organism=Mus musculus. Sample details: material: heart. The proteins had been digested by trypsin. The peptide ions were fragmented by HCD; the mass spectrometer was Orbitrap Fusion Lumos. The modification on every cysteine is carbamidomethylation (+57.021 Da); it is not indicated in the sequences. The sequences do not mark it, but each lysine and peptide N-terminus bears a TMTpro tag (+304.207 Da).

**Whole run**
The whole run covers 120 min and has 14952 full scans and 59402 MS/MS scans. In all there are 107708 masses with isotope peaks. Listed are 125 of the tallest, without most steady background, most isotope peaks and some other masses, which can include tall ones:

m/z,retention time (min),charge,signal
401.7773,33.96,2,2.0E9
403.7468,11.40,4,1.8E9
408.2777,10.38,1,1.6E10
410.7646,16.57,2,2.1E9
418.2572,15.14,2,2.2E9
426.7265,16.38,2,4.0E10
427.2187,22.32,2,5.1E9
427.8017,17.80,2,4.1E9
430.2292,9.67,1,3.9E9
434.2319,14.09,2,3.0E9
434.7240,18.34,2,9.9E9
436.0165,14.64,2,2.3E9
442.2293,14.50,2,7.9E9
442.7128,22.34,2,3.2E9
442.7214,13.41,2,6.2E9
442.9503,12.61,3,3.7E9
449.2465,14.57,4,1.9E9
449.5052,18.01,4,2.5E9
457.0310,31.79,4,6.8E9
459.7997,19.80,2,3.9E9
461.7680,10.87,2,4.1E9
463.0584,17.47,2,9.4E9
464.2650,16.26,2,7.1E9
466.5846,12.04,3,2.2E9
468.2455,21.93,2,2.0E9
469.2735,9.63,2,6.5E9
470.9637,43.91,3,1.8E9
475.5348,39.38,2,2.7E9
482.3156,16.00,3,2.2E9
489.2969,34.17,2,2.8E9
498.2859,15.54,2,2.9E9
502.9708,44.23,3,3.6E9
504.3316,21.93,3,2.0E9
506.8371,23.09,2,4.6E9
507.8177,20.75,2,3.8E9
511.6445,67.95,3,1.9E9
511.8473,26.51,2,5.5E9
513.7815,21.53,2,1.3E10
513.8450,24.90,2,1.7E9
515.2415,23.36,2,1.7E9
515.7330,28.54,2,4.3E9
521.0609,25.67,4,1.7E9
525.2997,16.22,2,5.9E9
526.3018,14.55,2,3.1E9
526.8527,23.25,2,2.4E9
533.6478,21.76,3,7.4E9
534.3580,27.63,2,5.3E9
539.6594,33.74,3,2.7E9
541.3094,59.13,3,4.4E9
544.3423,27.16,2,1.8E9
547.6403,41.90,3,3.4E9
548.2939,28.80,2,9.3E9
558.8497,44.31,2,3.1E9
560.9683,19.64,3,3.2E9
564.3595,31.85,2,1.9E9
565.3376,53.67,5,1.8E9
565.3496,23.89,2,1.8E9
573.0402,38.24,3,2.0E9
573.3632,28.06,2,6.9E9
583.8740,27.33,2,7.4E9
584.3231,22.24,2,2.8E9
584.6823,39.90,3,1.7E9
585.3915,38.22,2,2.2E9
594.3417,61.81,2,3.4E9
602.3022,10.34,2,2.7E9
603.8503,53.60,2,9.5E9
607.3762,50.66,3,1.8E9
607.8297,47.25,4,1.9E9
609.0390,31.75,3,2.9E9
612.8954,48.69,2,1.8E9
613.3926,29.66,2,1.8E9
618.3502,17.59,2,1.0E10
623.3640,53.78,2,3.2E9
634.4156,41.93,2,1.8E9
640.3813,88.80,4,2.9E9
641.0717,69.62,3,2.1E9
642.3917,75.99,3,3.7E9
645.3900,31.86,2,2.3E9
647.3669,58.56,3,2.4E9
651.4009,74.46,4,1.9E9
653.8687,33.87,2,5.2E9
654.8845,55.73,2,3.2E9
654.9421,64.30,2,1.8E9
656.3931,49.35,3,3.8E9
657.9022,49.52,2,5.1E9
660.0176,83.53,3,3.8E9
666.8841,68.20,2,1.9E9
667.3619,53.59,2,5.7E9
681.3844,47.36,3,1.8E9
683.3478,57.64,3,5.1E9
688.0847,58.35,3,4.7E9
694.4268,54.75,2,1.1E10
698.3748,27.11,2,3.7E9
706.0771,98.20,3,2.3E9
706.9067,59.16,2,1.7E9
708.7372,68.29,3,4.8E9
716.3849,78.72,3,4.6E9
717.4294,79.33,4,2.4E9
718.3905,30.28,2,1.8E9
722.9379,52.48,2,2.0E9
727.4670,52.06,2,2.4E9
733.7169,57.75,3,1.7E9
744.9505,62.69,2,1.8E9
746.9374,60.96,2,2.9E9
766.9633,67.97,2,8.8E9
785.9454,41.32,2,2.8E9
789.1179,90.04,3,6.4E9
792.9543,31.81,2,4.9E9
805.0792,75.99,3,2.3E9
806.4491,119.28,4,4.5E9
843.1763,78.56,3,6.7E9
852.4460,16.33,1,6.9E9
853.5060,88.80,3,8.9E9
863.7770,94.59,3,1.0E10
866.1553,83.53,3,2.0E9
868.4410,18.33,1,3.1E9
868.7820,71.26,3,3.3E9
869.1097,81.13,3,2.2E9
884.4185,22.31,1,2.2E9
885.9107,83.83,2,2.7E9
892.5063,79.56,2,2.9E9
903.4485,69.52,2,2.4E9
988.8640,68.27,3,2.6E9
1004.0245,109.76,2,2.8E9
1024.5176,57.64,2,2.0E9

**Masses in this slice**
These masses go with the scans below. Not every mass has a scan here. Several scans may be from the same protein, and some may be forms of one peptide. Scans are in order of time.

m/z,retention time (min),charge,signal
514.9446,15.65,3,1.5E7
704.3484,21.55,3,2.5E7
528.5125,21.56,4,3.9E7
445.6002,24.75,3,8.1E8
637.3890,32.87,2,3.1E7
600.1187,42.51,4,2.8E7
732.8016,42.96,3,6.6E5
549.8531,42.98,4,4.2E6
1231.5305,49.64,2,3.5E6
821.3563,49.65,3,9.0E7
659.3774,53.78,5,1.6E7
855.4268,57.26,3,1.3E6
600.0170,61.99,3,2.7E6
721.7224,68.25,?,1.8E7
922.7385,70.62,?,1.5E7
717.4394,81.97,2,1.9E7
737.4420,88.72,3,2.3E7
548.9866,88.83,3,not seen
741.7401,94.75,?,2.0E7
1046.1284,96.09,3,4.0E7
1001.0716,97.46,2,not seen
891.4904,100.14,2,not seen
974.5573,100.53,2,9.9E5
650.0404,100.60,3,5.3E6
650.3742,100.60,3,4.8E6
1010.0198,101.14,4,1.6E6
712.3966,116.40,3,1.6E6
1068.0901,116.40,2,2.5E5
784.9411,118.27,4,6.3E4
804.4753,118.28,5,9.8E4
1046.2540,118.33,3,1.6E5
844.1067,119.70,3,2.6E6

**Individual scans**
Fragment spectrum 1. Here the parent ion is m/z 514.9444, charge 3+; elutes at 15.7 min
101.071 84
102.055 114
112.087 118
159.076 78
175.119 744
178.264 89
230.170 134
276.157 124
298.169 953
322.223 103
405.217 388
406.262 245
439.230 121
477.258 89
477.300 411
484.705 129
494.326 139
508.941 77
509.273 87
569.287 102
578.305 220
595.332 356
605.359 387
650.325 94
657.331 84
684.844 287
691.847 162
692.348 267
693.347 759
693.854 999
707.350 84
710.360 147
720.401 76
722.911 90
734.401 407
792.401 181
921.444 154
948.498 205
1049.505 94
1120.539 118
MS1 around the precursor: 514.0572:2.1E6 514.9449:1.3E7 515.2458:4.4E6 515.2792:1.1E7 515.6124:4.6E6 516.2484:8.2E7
Call: TAQEVDTYRR [99%]
Protein: Probable ATP-dependent RNA helicase DDX5 (Ddx5, Q61656)
Annotation: 175.119 y1 | 595.332 y4 | 298.169 y4++ | 710.360 y5 | 405.217 y6++ | 569.287 y9++ | 406.262 b1 | 477.300 b2 | 605.359 b3 | 734.401 b4 | 948.498 b6 | 477.258 y3-NH3 | 578.305 y4-NH3 | 692.348 y5-H2O | 792.401 y6-NH3 | 921.444 y7-NH3 | 1049.505 y8-NH3 | 1120.539 y9-NH3 | 508.941 parent-H2O+++ | 509.273 parent-NH3+++ | 101.071 Imm-Q | 102.055 Imm-E | 112.087 Imm-R-NH3

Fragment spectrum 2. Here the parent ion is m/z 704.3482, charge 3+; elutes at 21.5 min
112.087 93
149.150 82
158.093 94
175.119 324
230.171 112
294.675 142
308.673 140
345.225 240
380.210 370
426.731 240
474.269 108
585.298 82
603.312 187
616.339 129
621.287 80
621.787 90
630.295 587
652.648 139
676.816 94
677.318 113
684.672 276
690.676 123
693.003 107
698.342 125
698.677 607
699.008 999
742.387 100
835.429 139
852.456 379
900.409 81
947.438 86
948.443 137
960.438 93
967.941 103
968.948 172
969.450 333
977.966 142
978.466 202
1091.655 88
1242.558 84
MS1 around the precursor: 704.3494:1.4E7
Call: FREDCPQDREELGR [90%]
Protein: FAD-linked sulfhydryl oxidase ALR (Gfer, P56213)
Annotation: 175.119 y1 | 345.225 y3 | 474.269 y4 | 603.312 y5 | 380.210 y6++ | 630.295 y10++ | 852.456 b4 | 426.731 b4++ | 676.816 b8++ | 158.093 y1-NH3 | 585.298 y5-H2O | 742.387 y6-NH3 | 1242.558 y10-NH3 | 621.287 y10-H2O++ | 621.787 y10-NH3++ | 835.429 b4-NH3 | 698.342 parent-H2O+++ | 698.677 parent-NH3+++ | 112.087 Imm-R-NH3 | 677.318 b8++ M+1 | 699.008 parent-NH3+++ M+1

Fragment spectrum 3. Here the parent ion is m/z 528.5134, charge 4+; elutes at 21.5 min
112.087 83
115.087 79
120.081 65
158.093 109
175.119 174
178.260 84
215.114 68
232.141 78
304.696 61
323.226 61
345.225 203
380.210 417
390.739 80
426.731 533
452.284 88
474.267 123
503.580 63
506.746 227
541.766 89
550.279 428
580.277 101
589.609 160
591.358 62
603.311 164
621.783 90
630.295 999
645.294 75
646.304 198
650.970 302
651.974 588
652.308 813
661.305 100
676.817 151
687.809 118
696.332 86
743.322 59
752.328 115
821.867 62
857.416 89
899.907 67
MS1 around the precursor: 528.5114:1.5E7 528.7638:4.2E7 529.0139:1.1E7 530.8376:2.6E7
The same neutral mass as scan 2, at another charge and at about the same time. The peaks in common include scan 2's b4++, b8++, y1, y3, y4, y5, y6++ and y10++.
Call: FREDCPQDREELGR [99%]
Protein: FAD-linked sulfhydryl oxidase ALR (Gfer, P56213)
Annotation: 175.119 y1 | 232.141 y2 | 345.225 y3 | 474.267 y4 | 603.311 y5 | 380.210 y6++ | 550.279 y9++ | 630.295 y10++ | 687.809 y11++ | 752.328 y12++ | 452.284 b1 | 304.696 b2++ | 426.731 b4++ | 506.746 b5++ | 676.817 b8++ | 503.580 b9+++ | 589.609 b11+++ | 158.093 y1-NH3 | 215.114 y2-NH3 | 857.416 y7-NH3 | 541.766 y9-NH3++ | 621.783 y10-NH3++ | 743.322 y12-H2O++ | 821.867 y13-NH3++ | 591.358 b2-NH3 | 112.087 Imm-R-NH3 | 120.081 Imm-F

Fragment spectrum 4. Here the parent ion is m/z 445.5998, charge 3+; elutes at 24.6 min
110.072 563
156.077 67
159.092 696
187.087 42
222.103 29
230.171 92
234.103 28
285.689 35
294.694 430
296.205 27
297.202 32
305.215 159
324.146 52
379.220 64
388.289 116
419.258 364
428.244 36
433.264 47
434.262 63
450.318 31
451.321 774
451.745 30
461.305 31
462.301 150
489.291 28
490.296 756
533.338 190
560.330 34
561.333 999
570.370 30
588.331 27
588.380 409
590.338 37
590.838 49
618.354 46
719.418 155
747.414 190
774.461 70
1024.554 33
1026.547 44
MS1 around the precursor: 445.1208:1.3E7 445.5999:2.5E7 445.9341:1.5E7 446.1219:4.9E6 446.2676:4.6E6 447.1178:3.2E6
Call: NAAPPEK [80%]
Protein: Proline-serine-threonine phosphatase-interacting protein 2 (Pstpip2, Q4FJU4), if the peptide is right
Annotation: 451.321 y1 | 419.258 b1 | 490.296 b2 | 561.333 b3 | 462.301 a2 | 533.338 a3 | 305.215 tag ion

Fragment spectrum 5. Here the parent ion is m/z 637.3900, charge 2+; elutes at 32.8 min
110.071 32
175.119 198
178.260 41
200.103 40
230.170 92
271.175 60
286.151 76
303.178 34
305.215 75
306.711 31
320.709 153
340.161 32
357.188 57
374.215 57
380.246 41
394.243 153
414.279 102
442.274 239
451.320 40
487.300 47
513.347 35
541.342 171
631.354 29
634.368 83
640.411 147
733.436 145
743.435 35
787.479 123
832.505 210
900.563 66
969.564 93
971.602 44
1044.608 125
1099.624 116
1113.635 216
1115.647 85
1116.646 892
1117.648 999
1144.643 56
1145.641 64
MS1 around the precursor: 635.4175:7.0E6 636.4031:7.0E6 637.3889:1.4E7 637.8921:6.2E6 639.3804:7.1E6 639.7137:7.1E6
Call: HVVFIAQR [99%]
Protein: Small ribosomal subunit protein eS7 (Rps7, P62082)
Annotation: 175.119 y1 | 303.178 y2 | 374.215 y3 | 487.300 y4 | 634.368 y5 | 733.436 y6 | 832.505 y7 | 442.274 b1 | 541.342 b2 | 640.411 b3 | 787.479 b4 | 394.243 b4++ | 900.563 b5 | 971.602 b6 | 286.151 y2-NH3 | 357.188 y3-NH3 | 414.279 a1 | 513.347 a2 | 110.071 Imm-H | 305.215 tag ion

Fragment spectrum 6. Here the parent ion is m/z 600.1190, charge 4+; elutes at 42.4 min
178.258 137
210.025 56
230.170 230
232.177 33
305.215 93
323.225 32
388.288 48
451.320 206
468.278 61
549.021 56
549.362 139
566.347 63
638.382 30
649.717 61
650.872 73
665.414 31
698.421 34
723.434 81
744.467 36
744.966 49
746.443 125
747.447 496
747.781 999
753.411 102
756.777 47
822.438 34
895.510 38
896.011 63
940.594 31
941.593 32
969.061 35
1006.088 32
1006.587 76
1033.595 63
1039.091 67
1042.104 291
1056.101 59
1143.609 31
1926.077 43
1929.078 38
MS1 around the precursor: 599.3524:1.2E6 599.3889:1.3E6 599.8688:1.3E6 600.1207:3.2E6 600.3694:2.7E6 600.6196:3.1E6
Call: YGIDKDKVDK [99%]
Protein: Src substrate cortactin (Cttn, Q60598)
Annotation: 451.320 y1 | 566.347 y2 | 665.414 y3 | 549.362 y4++ | 549.021 y6+++ | 468.278 b1 | 638.382 b3 | 753.411 b4 | 650.872 b6++ | 649.717 b9+++ | 305.215 tag ion

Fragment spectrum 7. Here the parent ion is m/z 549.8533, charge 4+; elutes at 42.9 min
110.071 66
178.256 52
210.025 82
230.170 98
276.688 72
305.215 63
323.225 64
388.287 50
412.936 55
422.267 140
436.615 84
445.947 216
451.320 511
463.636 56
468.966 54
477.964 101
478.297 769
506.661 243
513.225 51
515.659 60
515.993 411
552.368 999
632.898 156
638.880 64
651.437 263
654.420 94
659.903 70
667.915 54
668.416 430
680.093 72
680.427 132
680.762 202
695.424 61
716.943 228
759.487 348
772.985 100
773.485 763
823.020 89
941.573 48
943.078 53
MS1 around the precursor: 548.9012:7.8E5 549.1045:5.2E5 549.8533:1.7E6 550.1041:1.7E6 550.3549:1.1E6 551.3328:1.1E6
Call: KRLEEAPLVTK [99%]
Protein: Tether containing UBX domain for GLUT4 (Aspscr1, Q8VBT9)
Annotation: 451.320 y1 | 552.368 y2 | 276.688 y2++ | 651.437 y3 | 632.898 b5++ | 422.267 b5+++ | 668.416 b6++ | 445.947 b6+++ | 716.943 b7++ | 478.297 b7+++ | 773.485 b8++ | 515.993 b8+++ | 823.020 b9++ | 659.903 b6-NH3++ | 305.215 tag ion

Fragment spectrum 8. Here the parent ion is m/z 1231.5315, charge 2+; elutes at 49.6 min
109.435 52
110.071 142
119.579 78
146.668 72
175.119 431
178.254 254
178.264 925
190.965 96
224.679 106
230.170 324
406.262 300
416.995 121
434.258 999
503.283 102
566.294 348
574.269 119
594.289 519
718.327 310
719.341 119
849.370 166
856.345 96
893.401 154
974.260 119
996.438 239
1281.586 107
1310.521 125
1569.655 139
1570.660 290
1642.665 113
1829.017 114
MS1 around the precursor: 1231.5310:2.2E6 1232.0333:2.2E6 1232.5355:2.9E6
Call: ECPSDECGAGVFMGSHFDR [99%]
Protein: Ubiquitin-ribosomal protein eS31 fusion protein (Rps27a, P62983)
Annotation: 175.119 y1 | 574.269 y4 | 718.327 y6 | 849.370 y7 | 996.438 y8 | 1569.655 y14 | 434.258 b1 | 594.289 b2 | 893.401 b5 | 1310.521 b9 | 406.262 a1 | 566.294 a2 | 110.071 Imm-H

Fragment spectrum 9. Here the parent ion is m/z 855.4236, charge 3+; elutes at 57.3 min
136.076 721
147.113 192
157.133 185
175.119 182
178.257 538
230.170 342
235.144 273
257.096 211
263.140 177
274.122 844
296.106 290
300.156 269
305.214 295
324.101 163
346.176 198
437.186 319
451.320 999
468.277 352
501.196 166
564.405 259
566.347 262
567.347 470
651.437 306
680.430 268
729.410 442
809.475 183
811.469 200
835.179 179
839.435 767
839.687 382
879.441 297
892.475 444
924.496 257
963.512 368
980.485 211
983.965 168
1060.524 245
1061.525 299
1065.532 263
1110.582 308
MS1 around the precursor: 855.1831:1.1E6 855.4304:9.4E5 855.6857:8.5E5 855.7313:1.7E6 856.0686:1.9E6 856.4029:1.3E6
Call: YVLEDGPDDDENSCSLK [90%]
Protein: Tubulin-specific chaperone E (Tbce, Q8CIV8)
Annotation: 451.320 y1 | 564.405 y2 | 651.437 y3 | 811.469 y4 | 468.277 b1 | 567.347 b2 | 680.430 b3 | 809.475 b4 | 924.496 b5 | 963.512 b6-H2O | 136.076 Imm-Y | 305.214 tag ion

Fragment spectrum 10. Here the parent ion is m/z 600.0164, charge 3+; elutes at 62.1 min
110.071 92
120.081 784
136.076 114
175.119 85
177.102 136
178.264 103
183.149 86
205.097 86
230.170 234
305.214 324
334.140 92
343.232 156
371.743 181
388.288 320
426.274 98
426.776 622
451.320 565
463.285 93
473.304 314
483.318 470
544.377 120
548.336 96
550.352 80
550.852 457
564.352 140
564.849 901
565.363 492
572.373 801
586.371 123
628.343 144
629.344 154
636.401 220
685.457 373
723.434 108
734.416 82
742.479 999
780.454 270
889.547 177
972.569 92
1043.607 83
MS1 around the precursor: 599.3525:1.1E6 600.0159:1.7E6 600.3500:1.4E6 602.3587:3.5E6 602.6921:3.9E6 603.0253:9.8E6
Call: PAVLGFEGSANK [99%]
Protein: tRNA N6-adenosine threonylcarbamoyltransferase (Osgep, Q8BWU5)
Annotation: 451.320 y1 | 565.363 y2 | 636.401 y3 | 723.434 y4 | 780.454 y5 | 473.304 b2 | 572.373 b3 | 685.457 b4 | 742.479 b5 | 889.547 b6 | 548.336 y2-NH3 | 544.377 a3 | 177.102 GF-CO internal | 205.097 GF internal | 334.140 GFE internal | 120.081 Imm-F | 305.214 tag ion

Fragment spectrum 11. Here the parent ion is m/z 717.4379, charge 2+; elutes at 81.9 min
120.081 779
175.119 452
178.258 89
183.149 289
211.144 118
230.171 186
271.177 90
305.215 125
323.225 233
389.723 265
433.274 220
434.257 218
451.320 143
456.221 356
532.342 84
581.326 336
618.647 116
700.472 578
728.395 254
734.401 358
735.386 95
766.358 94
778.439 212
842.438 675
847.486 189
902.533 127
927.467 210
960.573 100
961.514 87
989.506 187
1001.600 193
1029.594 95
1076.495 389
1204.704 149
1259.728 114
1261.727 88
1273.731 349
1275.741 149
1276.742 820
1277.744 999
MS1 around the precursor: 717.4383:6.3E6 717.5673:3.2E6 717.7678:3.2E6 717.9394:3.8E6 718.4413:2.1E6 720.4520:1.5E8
Call: QVSDLISVLR [99%]
Protein: Probable ATP-dependent RNA helicase DDX5 (Ddx5, Q61656)
Annotation: 175.119 y1 | 700.472 y6 | 902.533 y8 | 1001.600 y9 | 433.274 b1 | 532.342 b2 | 734.401 b4 | 847.486 b5 | 960.573 b6 | 271.177 y2-NH3 | 1029.594 b7-H2O | 305.215 tag ion

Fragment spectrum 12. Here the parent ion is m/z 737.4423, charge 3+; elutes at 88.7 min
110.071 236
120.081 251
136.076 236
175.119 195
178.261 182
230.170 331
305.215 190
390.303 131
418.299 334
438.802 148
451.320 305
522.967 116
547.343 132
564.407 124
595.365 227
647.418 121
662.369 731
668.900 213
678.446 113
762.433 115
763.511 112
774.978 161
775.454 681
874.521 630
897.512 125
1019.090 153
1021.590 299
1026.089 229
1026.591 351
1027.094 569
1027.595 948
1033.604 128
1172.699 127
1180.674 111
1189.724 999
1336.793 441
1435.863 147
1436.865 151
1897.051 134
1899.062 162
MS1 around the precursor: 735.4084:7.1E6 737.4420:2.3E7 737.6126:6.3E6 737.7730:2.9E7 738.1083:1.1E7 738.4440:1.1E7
Call: LEDLVFPSEIVGKR [99%]
Protein: Small ribosomal subunit protein eS7 (Rps7, P62082)
Annotation: 175.119 y1 | 763.511 y4 | 438.802 y5++ | 1189.724 y8 | 595.365 y8++ | 1336.793 y9 | 668.900 y9++ | 1435.863 y10 | 774.978 y11++ | 418.299 b1 | 547.343 b2 | 662.369 b3 | 775.454 b4 | 874.521 b5 | 1021.590 b6 | 647.418 y3-NH3 | 1172.699 y8-NH3 | 390.303 a1 | 120.081 Imm-F | 305.215 tag ion | 1436.865 y10 M+1

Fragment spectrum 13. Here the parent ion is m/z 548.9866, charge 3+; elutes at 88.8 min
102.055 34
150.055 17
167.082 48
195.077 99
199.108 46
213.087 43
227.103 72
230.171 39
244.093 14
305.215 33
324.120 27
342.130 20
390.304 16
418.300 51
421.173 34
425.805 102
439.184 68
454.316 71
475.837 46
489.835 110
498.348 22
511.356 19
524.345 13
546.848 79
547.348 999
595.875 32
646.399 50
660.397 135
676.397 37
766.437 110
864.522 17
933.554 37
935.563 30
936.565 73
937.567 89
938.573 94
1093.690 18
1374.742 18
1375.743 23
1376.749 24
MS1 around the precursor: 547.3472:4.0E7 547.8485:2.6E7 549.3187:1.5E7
Call: no peptide assigned

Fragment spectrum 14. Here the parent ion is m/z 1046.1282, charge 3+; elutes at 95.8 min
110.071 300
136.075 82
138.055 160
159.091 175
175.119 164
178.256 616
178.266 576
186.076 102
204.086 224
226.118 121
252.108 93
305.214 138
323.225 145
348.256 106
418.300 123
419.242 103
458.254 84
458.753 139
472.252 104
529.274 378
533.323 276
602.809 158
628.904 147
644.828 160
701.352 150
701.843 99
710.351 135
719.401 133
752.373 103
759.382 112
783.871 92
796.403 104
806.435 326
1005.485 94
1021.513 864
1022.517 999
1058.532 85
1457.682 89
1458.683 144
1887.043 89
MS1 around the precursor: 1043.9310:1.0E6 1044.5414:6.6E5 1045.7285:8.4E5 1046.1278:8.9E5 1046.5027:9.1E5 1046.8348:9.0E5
Call: unknown
A peptide near this m/z would explain some peaks: LDWSHNFTNM[+15.9949]LGYTDPQFTELMR (3+, m/z 1046.17): 175.119 y1 | 419.242 y3 | 533.323 b2 | 719.401 b3 | 796.403 y6 | 806.435 b4 | 1021.513 y8 | 1457.682 y12

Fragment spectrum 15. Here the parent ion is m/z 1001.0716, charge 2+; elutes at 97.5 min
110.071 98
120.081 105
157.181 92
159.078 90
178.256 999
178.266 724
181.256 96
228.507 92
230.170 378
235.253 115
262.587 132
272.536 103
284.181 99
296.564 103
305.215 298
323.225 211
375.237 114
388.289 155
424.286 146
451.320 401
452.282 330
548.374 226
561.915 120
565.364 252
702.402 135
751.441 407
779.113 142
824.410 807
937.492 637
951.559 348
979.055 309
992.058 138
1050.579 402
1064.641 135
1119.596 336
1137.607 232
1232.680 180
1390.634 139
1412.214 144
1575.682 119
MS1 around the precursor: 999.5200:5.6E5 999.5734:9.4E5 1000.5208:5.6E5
Call: FQEDIISIWNK [99%]
Protein: Eukaryotic translation initiation factor 4E type 2 (Eif4e2, Q8BMB3)
Annotation: 451.320 y1 | 565.364 y2 | 751.441 y3 | 951.559 y5 | 1064.641 y6 | 452.282 b1 | 824.410 b4 | 937.492 b5 | 1050.579 b6 | 1137.607 b7 | 702.402 y9-H2O++ | 1119.596 b7-H2O | 1232.680 b8-H2O | 424.286 a1 | 992.058 parent-H2O++ | 120.081 Imm-F | 305.215 tag ion

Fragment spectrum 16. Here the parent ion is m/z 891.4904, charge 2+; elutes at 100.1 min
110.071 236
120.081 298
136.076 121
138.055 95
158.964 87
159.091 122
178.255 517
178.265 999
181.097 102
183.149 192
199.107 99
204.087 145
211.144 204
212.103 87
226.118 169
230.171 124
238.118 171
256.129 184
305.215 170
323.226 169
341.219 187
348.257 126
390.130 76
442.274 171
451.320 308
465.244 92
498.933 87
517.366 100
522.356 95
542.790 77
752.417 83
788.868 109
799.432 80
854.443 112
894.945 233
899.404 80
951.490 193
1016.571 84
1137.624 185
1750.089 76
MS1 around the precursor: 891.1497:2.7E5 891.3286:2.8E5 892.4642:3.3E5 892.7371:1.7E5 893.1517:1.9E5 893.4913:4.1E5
Call: unidentified

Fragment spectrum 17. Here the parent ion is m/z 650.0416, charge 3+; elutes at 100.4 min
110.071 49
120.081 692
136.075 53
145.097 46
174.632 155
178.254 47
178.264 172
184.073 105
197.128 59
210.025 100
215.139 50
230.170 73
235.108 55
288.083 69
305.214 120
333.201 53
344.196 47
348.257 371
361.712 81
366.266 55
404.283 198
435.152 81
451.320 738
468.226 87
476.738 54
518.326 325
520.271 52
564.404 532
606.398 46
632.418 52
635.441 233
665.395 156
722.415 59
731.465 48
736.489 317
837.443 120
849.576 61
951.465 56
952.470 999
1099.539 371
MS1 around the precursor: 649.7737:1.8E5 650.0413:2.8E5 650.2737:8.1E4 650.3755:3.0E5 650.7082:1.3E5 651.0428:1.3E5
Call: VNFGDDFLTALK [99%]
Protein: Tubulin-specific chaperone E (Tbce, Q8CIV8)
Annotation: 451.320 y1 | 564.404 y2 | 635.441 y3 | 736.489 y4 | 849.576 y5 | 404.283 b1 | 518.326 b2 | 665.395 b3 | 722.415 b4 | 837.443 b5 | 952.470 b6 | 1099.539 b7 | 197.128 LT-H2O internal | 215.139 LT internal | 288.083 GDD internal | 435.152 FGDD internal | 120.081 Imm-F | 305.214 tag ion

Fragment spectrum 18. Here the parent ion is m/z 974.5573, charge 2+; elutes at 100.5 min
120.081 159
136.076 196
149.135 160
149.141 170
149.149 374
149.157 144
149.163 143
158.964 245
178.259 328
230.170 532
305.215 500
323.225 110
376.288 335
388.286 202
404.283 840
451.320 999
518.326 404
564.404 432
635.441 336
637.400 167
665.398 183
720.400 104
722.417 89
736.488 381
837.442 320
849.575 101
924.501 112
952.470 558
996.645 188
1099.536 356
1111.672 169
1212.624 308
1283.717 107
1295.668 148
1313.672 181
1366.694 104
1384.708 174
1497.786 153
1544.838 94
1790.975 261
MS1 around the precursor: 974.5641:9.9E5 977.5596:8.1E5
The same neutral mass as scan 17, at another charge and at about the same time. Recurring here: scan 17's b5, b6, b7, y1, y2, y3, y4 and y5.
Call: VNFGDDFLTALK [99%]
Protein: Tubulin-specific chaperone E (Tbce, Q8CIV8)
Annotation: 451.320 y1 | 564.404 y2 | 635.441 y3 | 736.488 y4 | 849.575 y5 | 996.645 y6 | 1111.672 y7 | 1283.717 y9 | 1544.838 y11 | 404.283 b1 | 518.326 b2 | 665.398 b3 | 722.417 b4 | 837.442 b5 | 952.470 b6 | 1099.536 b7 | 1212.624 b8 | 1313.672 b9 | 1384.708 b10 | 1497.786 b11 | 1295.668 b9-H2O | 1366.694 b10-H2O | 376.288 a1 | 637.400 a3 | 120.081 Imm-F | 305.215 tag ion

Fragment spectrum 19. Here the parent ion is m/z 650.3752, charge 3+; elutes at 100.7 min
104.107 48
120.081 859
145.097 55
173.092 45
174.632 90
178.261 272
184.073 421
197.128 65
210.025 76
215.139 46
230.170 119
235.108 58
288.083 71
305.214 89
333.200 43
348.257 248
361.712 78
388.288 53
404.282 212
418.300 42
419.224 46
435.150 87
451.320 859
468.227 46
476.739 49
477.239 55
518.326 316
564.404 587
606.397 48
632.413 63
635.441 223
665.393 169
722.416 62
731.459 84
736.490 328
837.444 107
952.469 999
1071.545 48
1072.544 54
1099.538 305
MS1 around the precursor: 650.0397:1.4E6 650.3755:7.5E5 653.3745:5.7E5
Call: VNFGDDFLTALK isolated at M+1 [99%]
Protein: Tubulin-specific chaperone E (Tbce, Q8CIV8)
Annotation: 451.320 y1 | 564.404 y2 | 635.441 y3 | 736.490 y4 | 404.282 b1 | 518.326 b2 | 665.393 b3 | 722.416 b4 | 837.444 b5 | 952.469 b6 | 1099.538 b7 | 1071.545 a7 | 145.097 TA-CO internal | 173.092 TA internal | 197.128 LT-H2O internal | 215.139 LT internal | 288.083 GDD internal | 435.150 FGDD internal | 120.081 Imm-F | 305.214 tag ion | 1072.544 a7 M+1

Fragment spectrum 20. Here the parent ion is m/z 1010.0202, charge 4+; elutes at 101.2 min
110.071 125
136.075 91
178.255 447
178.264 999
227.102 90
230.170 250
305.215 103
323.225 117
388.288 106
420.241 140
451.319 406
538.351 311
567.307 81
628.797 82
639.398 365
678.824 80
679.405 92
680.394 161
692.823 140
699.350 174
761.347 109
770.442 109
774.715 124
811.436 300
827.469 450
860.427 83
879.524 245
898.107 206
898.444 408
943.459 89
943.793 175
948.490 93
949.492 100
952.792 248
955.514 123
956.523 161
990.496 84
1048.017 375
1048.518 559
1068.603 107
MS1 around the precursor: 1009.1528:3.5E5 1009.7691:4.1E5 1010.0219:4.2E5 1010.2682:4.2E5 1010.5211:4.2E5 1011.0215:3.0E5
Call: DFIMHCFEYKDPETGVNYLIQGMTSK isolated at M+1 [95%]
Protein: Peroxisomal coenzyme A diphosphatase NUDT7 (Nudt7, Q99P30)
Annotation: 451.319 y1 | 538.351 y2 | 639.398 y3 | 770.442 y4 | 827.469 y5 | 955.514 y6 | 1068.603 y7 | 420.241 b1 | 567.307 b2 | 680.394 b3 | 811.436 b4 | 948.490 b5 | 692.823 b8++ | 990.496 b10++ | 1048.017 b11++ | 898.107 b17+++ | 227.102 PE internal | 110.071 Imm-H | 136.075 Imm-Y | 305.215 tag ion | 898.444 b17+++ M+1 | 949.492 b5 M+1 | 956.523 y6 M+1 | 1048.518 b11++ M+1

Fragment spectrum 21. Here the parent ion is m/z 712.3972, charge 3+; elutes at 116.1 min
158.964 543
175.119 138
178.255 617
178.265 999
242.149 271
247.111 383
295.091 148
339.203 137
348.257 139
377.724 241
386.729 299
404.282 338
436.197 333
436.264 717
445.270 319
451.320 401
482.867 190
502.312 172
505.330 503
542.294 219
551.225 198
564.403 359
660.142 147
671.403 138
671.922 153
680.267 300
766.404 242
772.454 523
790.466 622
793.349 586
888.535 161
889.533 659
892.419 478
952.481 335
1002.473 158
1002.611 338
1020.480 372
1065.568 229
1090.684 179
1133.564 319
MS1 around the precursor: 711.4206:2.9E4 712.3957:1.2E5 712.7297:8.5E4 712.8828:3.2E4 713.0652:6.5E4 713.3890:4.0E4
Call: VTPSTVLLQVLEDTCR [99%]
Protein: Tether containing UBX domain for GLUT4 (Aspscr1, Q8VBT9)
Annotation: 175.119 y1 | 436.197 y3 | 551.225 y4 | 680.267 y5 | 793.349 y6 | 892.419 y7 | 1020.480 y8 | 1133.564 y9 | 404.282 b1 | 505.330 b2 | 790.466 b5 | 889.533 b6 | 1002.611 b7 | 1002.473 y8-H2O | 671.403 b4-H2O | 772.454 b5-H2O | 242.149 LQ internal

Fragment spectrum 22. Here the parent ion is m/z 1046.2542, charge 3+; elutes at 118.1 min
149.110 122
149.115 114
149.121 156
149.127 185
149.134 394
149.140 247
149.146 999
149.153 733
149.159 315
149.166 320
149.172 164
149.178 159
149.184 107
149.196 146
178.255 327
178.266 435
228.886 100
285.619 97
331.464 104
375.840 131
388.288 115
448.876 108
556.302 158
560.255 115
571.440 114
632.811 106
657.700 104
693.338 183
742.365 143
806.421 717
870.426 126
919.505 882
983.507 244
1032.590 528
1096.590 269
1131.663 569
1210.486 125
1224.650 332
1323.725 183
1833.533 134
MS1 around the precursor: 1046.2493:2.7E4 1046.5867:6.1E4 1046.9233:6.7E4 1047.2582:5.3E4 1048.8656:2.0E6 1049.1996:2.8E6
Call: EDGSIIIVPATQTAIVQLLQGEHMLR [90%]
Protein: WD repeat-containing protein 7 (Wdr7, Q920I9)
Annotation: 556.302 y4 | 742.365 y6 | 870.426 y7 | 983.507 y8 | 1096.590 y9 | 1224.650 y10 | 1323.725 y11 | 693.338 b4 | 806.421 b5 | 919.505 b6 | 1032.590 b7 | 1131.663 b8

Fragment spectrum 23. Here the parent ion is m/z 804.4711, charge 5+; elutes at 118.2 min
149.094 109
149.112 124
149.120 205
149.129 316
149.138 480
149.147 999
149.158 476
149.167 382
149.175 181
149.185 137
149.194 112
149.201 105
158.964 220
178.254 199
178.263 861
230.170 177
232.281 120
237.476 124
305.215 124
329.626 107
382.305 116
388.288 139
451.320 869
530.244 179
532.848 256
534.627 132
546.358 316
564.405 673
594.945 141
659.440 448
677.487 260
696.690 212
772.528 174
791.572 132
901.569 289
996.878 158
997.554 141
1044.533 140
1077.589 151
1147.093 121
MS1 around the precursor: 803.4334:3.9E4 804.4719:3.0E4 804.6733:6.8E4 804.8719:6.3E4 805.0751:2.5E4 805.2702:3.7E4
Call: no reliable match

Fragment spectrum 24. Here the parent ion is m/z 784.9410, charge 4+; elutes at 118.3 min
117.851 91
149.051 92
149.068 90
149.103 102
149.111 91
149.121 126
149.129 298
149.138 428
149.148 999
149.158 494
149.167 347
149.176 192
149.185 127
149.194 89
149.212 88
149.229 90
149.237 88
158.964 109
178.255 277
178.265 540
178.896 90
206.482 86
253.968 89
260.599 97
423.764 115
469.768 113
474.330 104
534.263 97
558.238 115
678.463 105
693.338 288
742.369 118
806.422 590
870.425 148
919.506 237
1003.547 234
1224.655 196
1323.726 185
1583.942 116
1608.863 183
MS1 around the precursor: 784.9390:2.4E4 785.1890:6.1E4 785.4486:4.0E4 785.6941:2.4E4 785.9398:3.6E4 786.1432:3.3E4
Same neutral mass as scan 22, in a different charge state and at about the same time. Recurring here: that scan's b4, b5, b6, y6, y7, y10 and y11.
Call: EDGSIIIVPATQTAIVQLLQGEHMLR [90%]
Protein: WD repeat-containing protein 7 (Wdr7, Q920I9)
Annotation: 742.369 y6 | 870.425 y7 | 1224.655 y10 | 1323.726 y11 | 1003.547 y18++ | 693.338 b4 | 806.422 b5 | 919.506 b6

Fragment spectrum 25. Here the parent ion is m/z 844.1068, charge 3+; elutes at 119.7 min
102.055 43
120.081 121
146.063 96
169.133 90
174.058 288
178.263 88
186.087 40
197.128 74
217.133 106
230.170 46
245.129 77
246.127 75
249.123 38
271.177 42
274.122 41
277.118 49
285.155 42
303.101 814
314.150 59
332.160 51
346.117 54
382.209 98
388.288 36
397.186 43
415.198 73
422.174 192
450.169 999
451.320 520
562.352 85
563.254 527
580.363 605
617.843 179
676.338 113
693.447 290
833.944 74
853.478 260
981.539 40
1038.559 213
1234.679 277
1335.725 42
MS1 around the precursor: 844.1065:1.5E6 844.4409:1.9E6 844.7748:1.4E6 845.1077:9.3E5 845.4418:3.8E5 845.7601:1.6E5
Call: unidentified

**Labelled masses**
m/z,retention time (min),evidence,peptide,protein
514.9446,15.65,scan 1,TAQEVDTYRR,Ddx5
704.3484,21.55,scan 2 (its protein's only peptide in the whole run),FREDCPQDREELGR,Gfer (rests on one peptide)
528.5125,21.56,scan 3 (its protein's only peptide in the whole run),FREDCPQDREELGR,Gfer (rests on one peptide)
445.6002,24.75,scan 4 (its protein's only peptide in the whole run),NAAPPEK (uncertain),"Pstpip2, if the peptide is right (rests on one peptide)"
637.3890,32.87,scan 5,HVVFIAQR,Rps7
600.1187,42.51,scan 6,YGIDKDKVDK,Cttn
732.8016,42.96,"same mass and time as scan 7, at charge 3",KRLEEAPLVTK,Aspscr1
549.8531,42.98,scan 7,KRLEEAPLVTK,Aspscr1
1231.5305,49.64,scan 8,ECPSDECGAGVFMGSHFDR,Rps27a
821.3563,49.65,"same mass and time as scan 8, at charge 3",ECPSDECGAGVFMGSHFDR,Rps27a
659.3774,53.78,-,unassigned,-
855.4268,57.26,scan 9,YVLEDGPDDDENSCSLK,Tbce
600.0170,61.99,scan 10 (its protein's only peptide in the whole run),PAVLGFEGSANK,Osgep (rests on one peptide)
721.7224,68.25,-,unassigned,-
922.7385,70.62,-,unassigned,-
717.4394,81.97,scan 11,QVSDLISVLR,Ddx5
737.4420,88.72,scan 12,LEDLVFPSEIVGKR,Rps7
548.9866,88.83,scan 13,unassigned,-
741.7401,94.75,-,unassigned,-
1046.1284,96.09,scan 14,unassigned,-
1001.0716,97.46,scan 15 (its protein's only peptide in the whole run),FQEDIISIWNK,Eif4e2 (rests on one peptide)
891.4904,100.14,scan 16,unassigned,-
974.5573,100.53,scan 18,VNFGDDFLTALK,Tbce
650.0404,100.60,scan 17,VNFGDDFLTALK,Tbce
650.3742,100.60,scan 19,VNFGDDFLTALK isolated at M+1,Tbce
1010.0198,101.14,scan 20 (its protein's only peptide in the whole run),DFIMHCFEYKDPETGVNYLIQGMTSK isolated at M+1,Nudt7 (rests on one peptide)
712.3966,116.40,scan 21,VTPSTVLLQVLEDTCR,Aspscr1
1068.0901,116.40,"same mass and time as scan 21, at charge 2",VTPSTVLLQVLEDTCR,Aspscr1
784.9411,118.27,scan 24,EDGSIIIVPATQTAIVQLLQGEHMLR,Wdr7
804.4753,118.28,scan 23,unassigned,-
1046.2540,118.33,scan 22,EDGSIIIVPATQTAIVQLLQGEHMLR,Wdr7
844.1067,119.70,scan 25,unassigned,-

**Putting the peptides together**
- Scans 1 and 11: 2 peptides of Probable ATP-dependent RNA helicase DDX5 (Ddx5, Q61656). These scans cover residues 69-78 and 452-461 of its 614 residues.
- Scans 5 and 12: 2 peptides of Small ribosomal subunit protein eS7 (Rps7, P62082). These scans cover residues 91-98 and 130-143 of its 194 residues.
- Scans 7 and 21: 2 peptides of Tether containing UBX domain for GLUT4 (Aspscr1, Q8VBT9). These scans cover residues 26-41 and 360-370 of its 550 residues.
- Scans 9, 17, 18 and 19: 2 peptides of Tubulin-specific chaperone E (Tbce, Q8CIV8). These scans cover residues 75-86 and 89-105 of its 524 residues.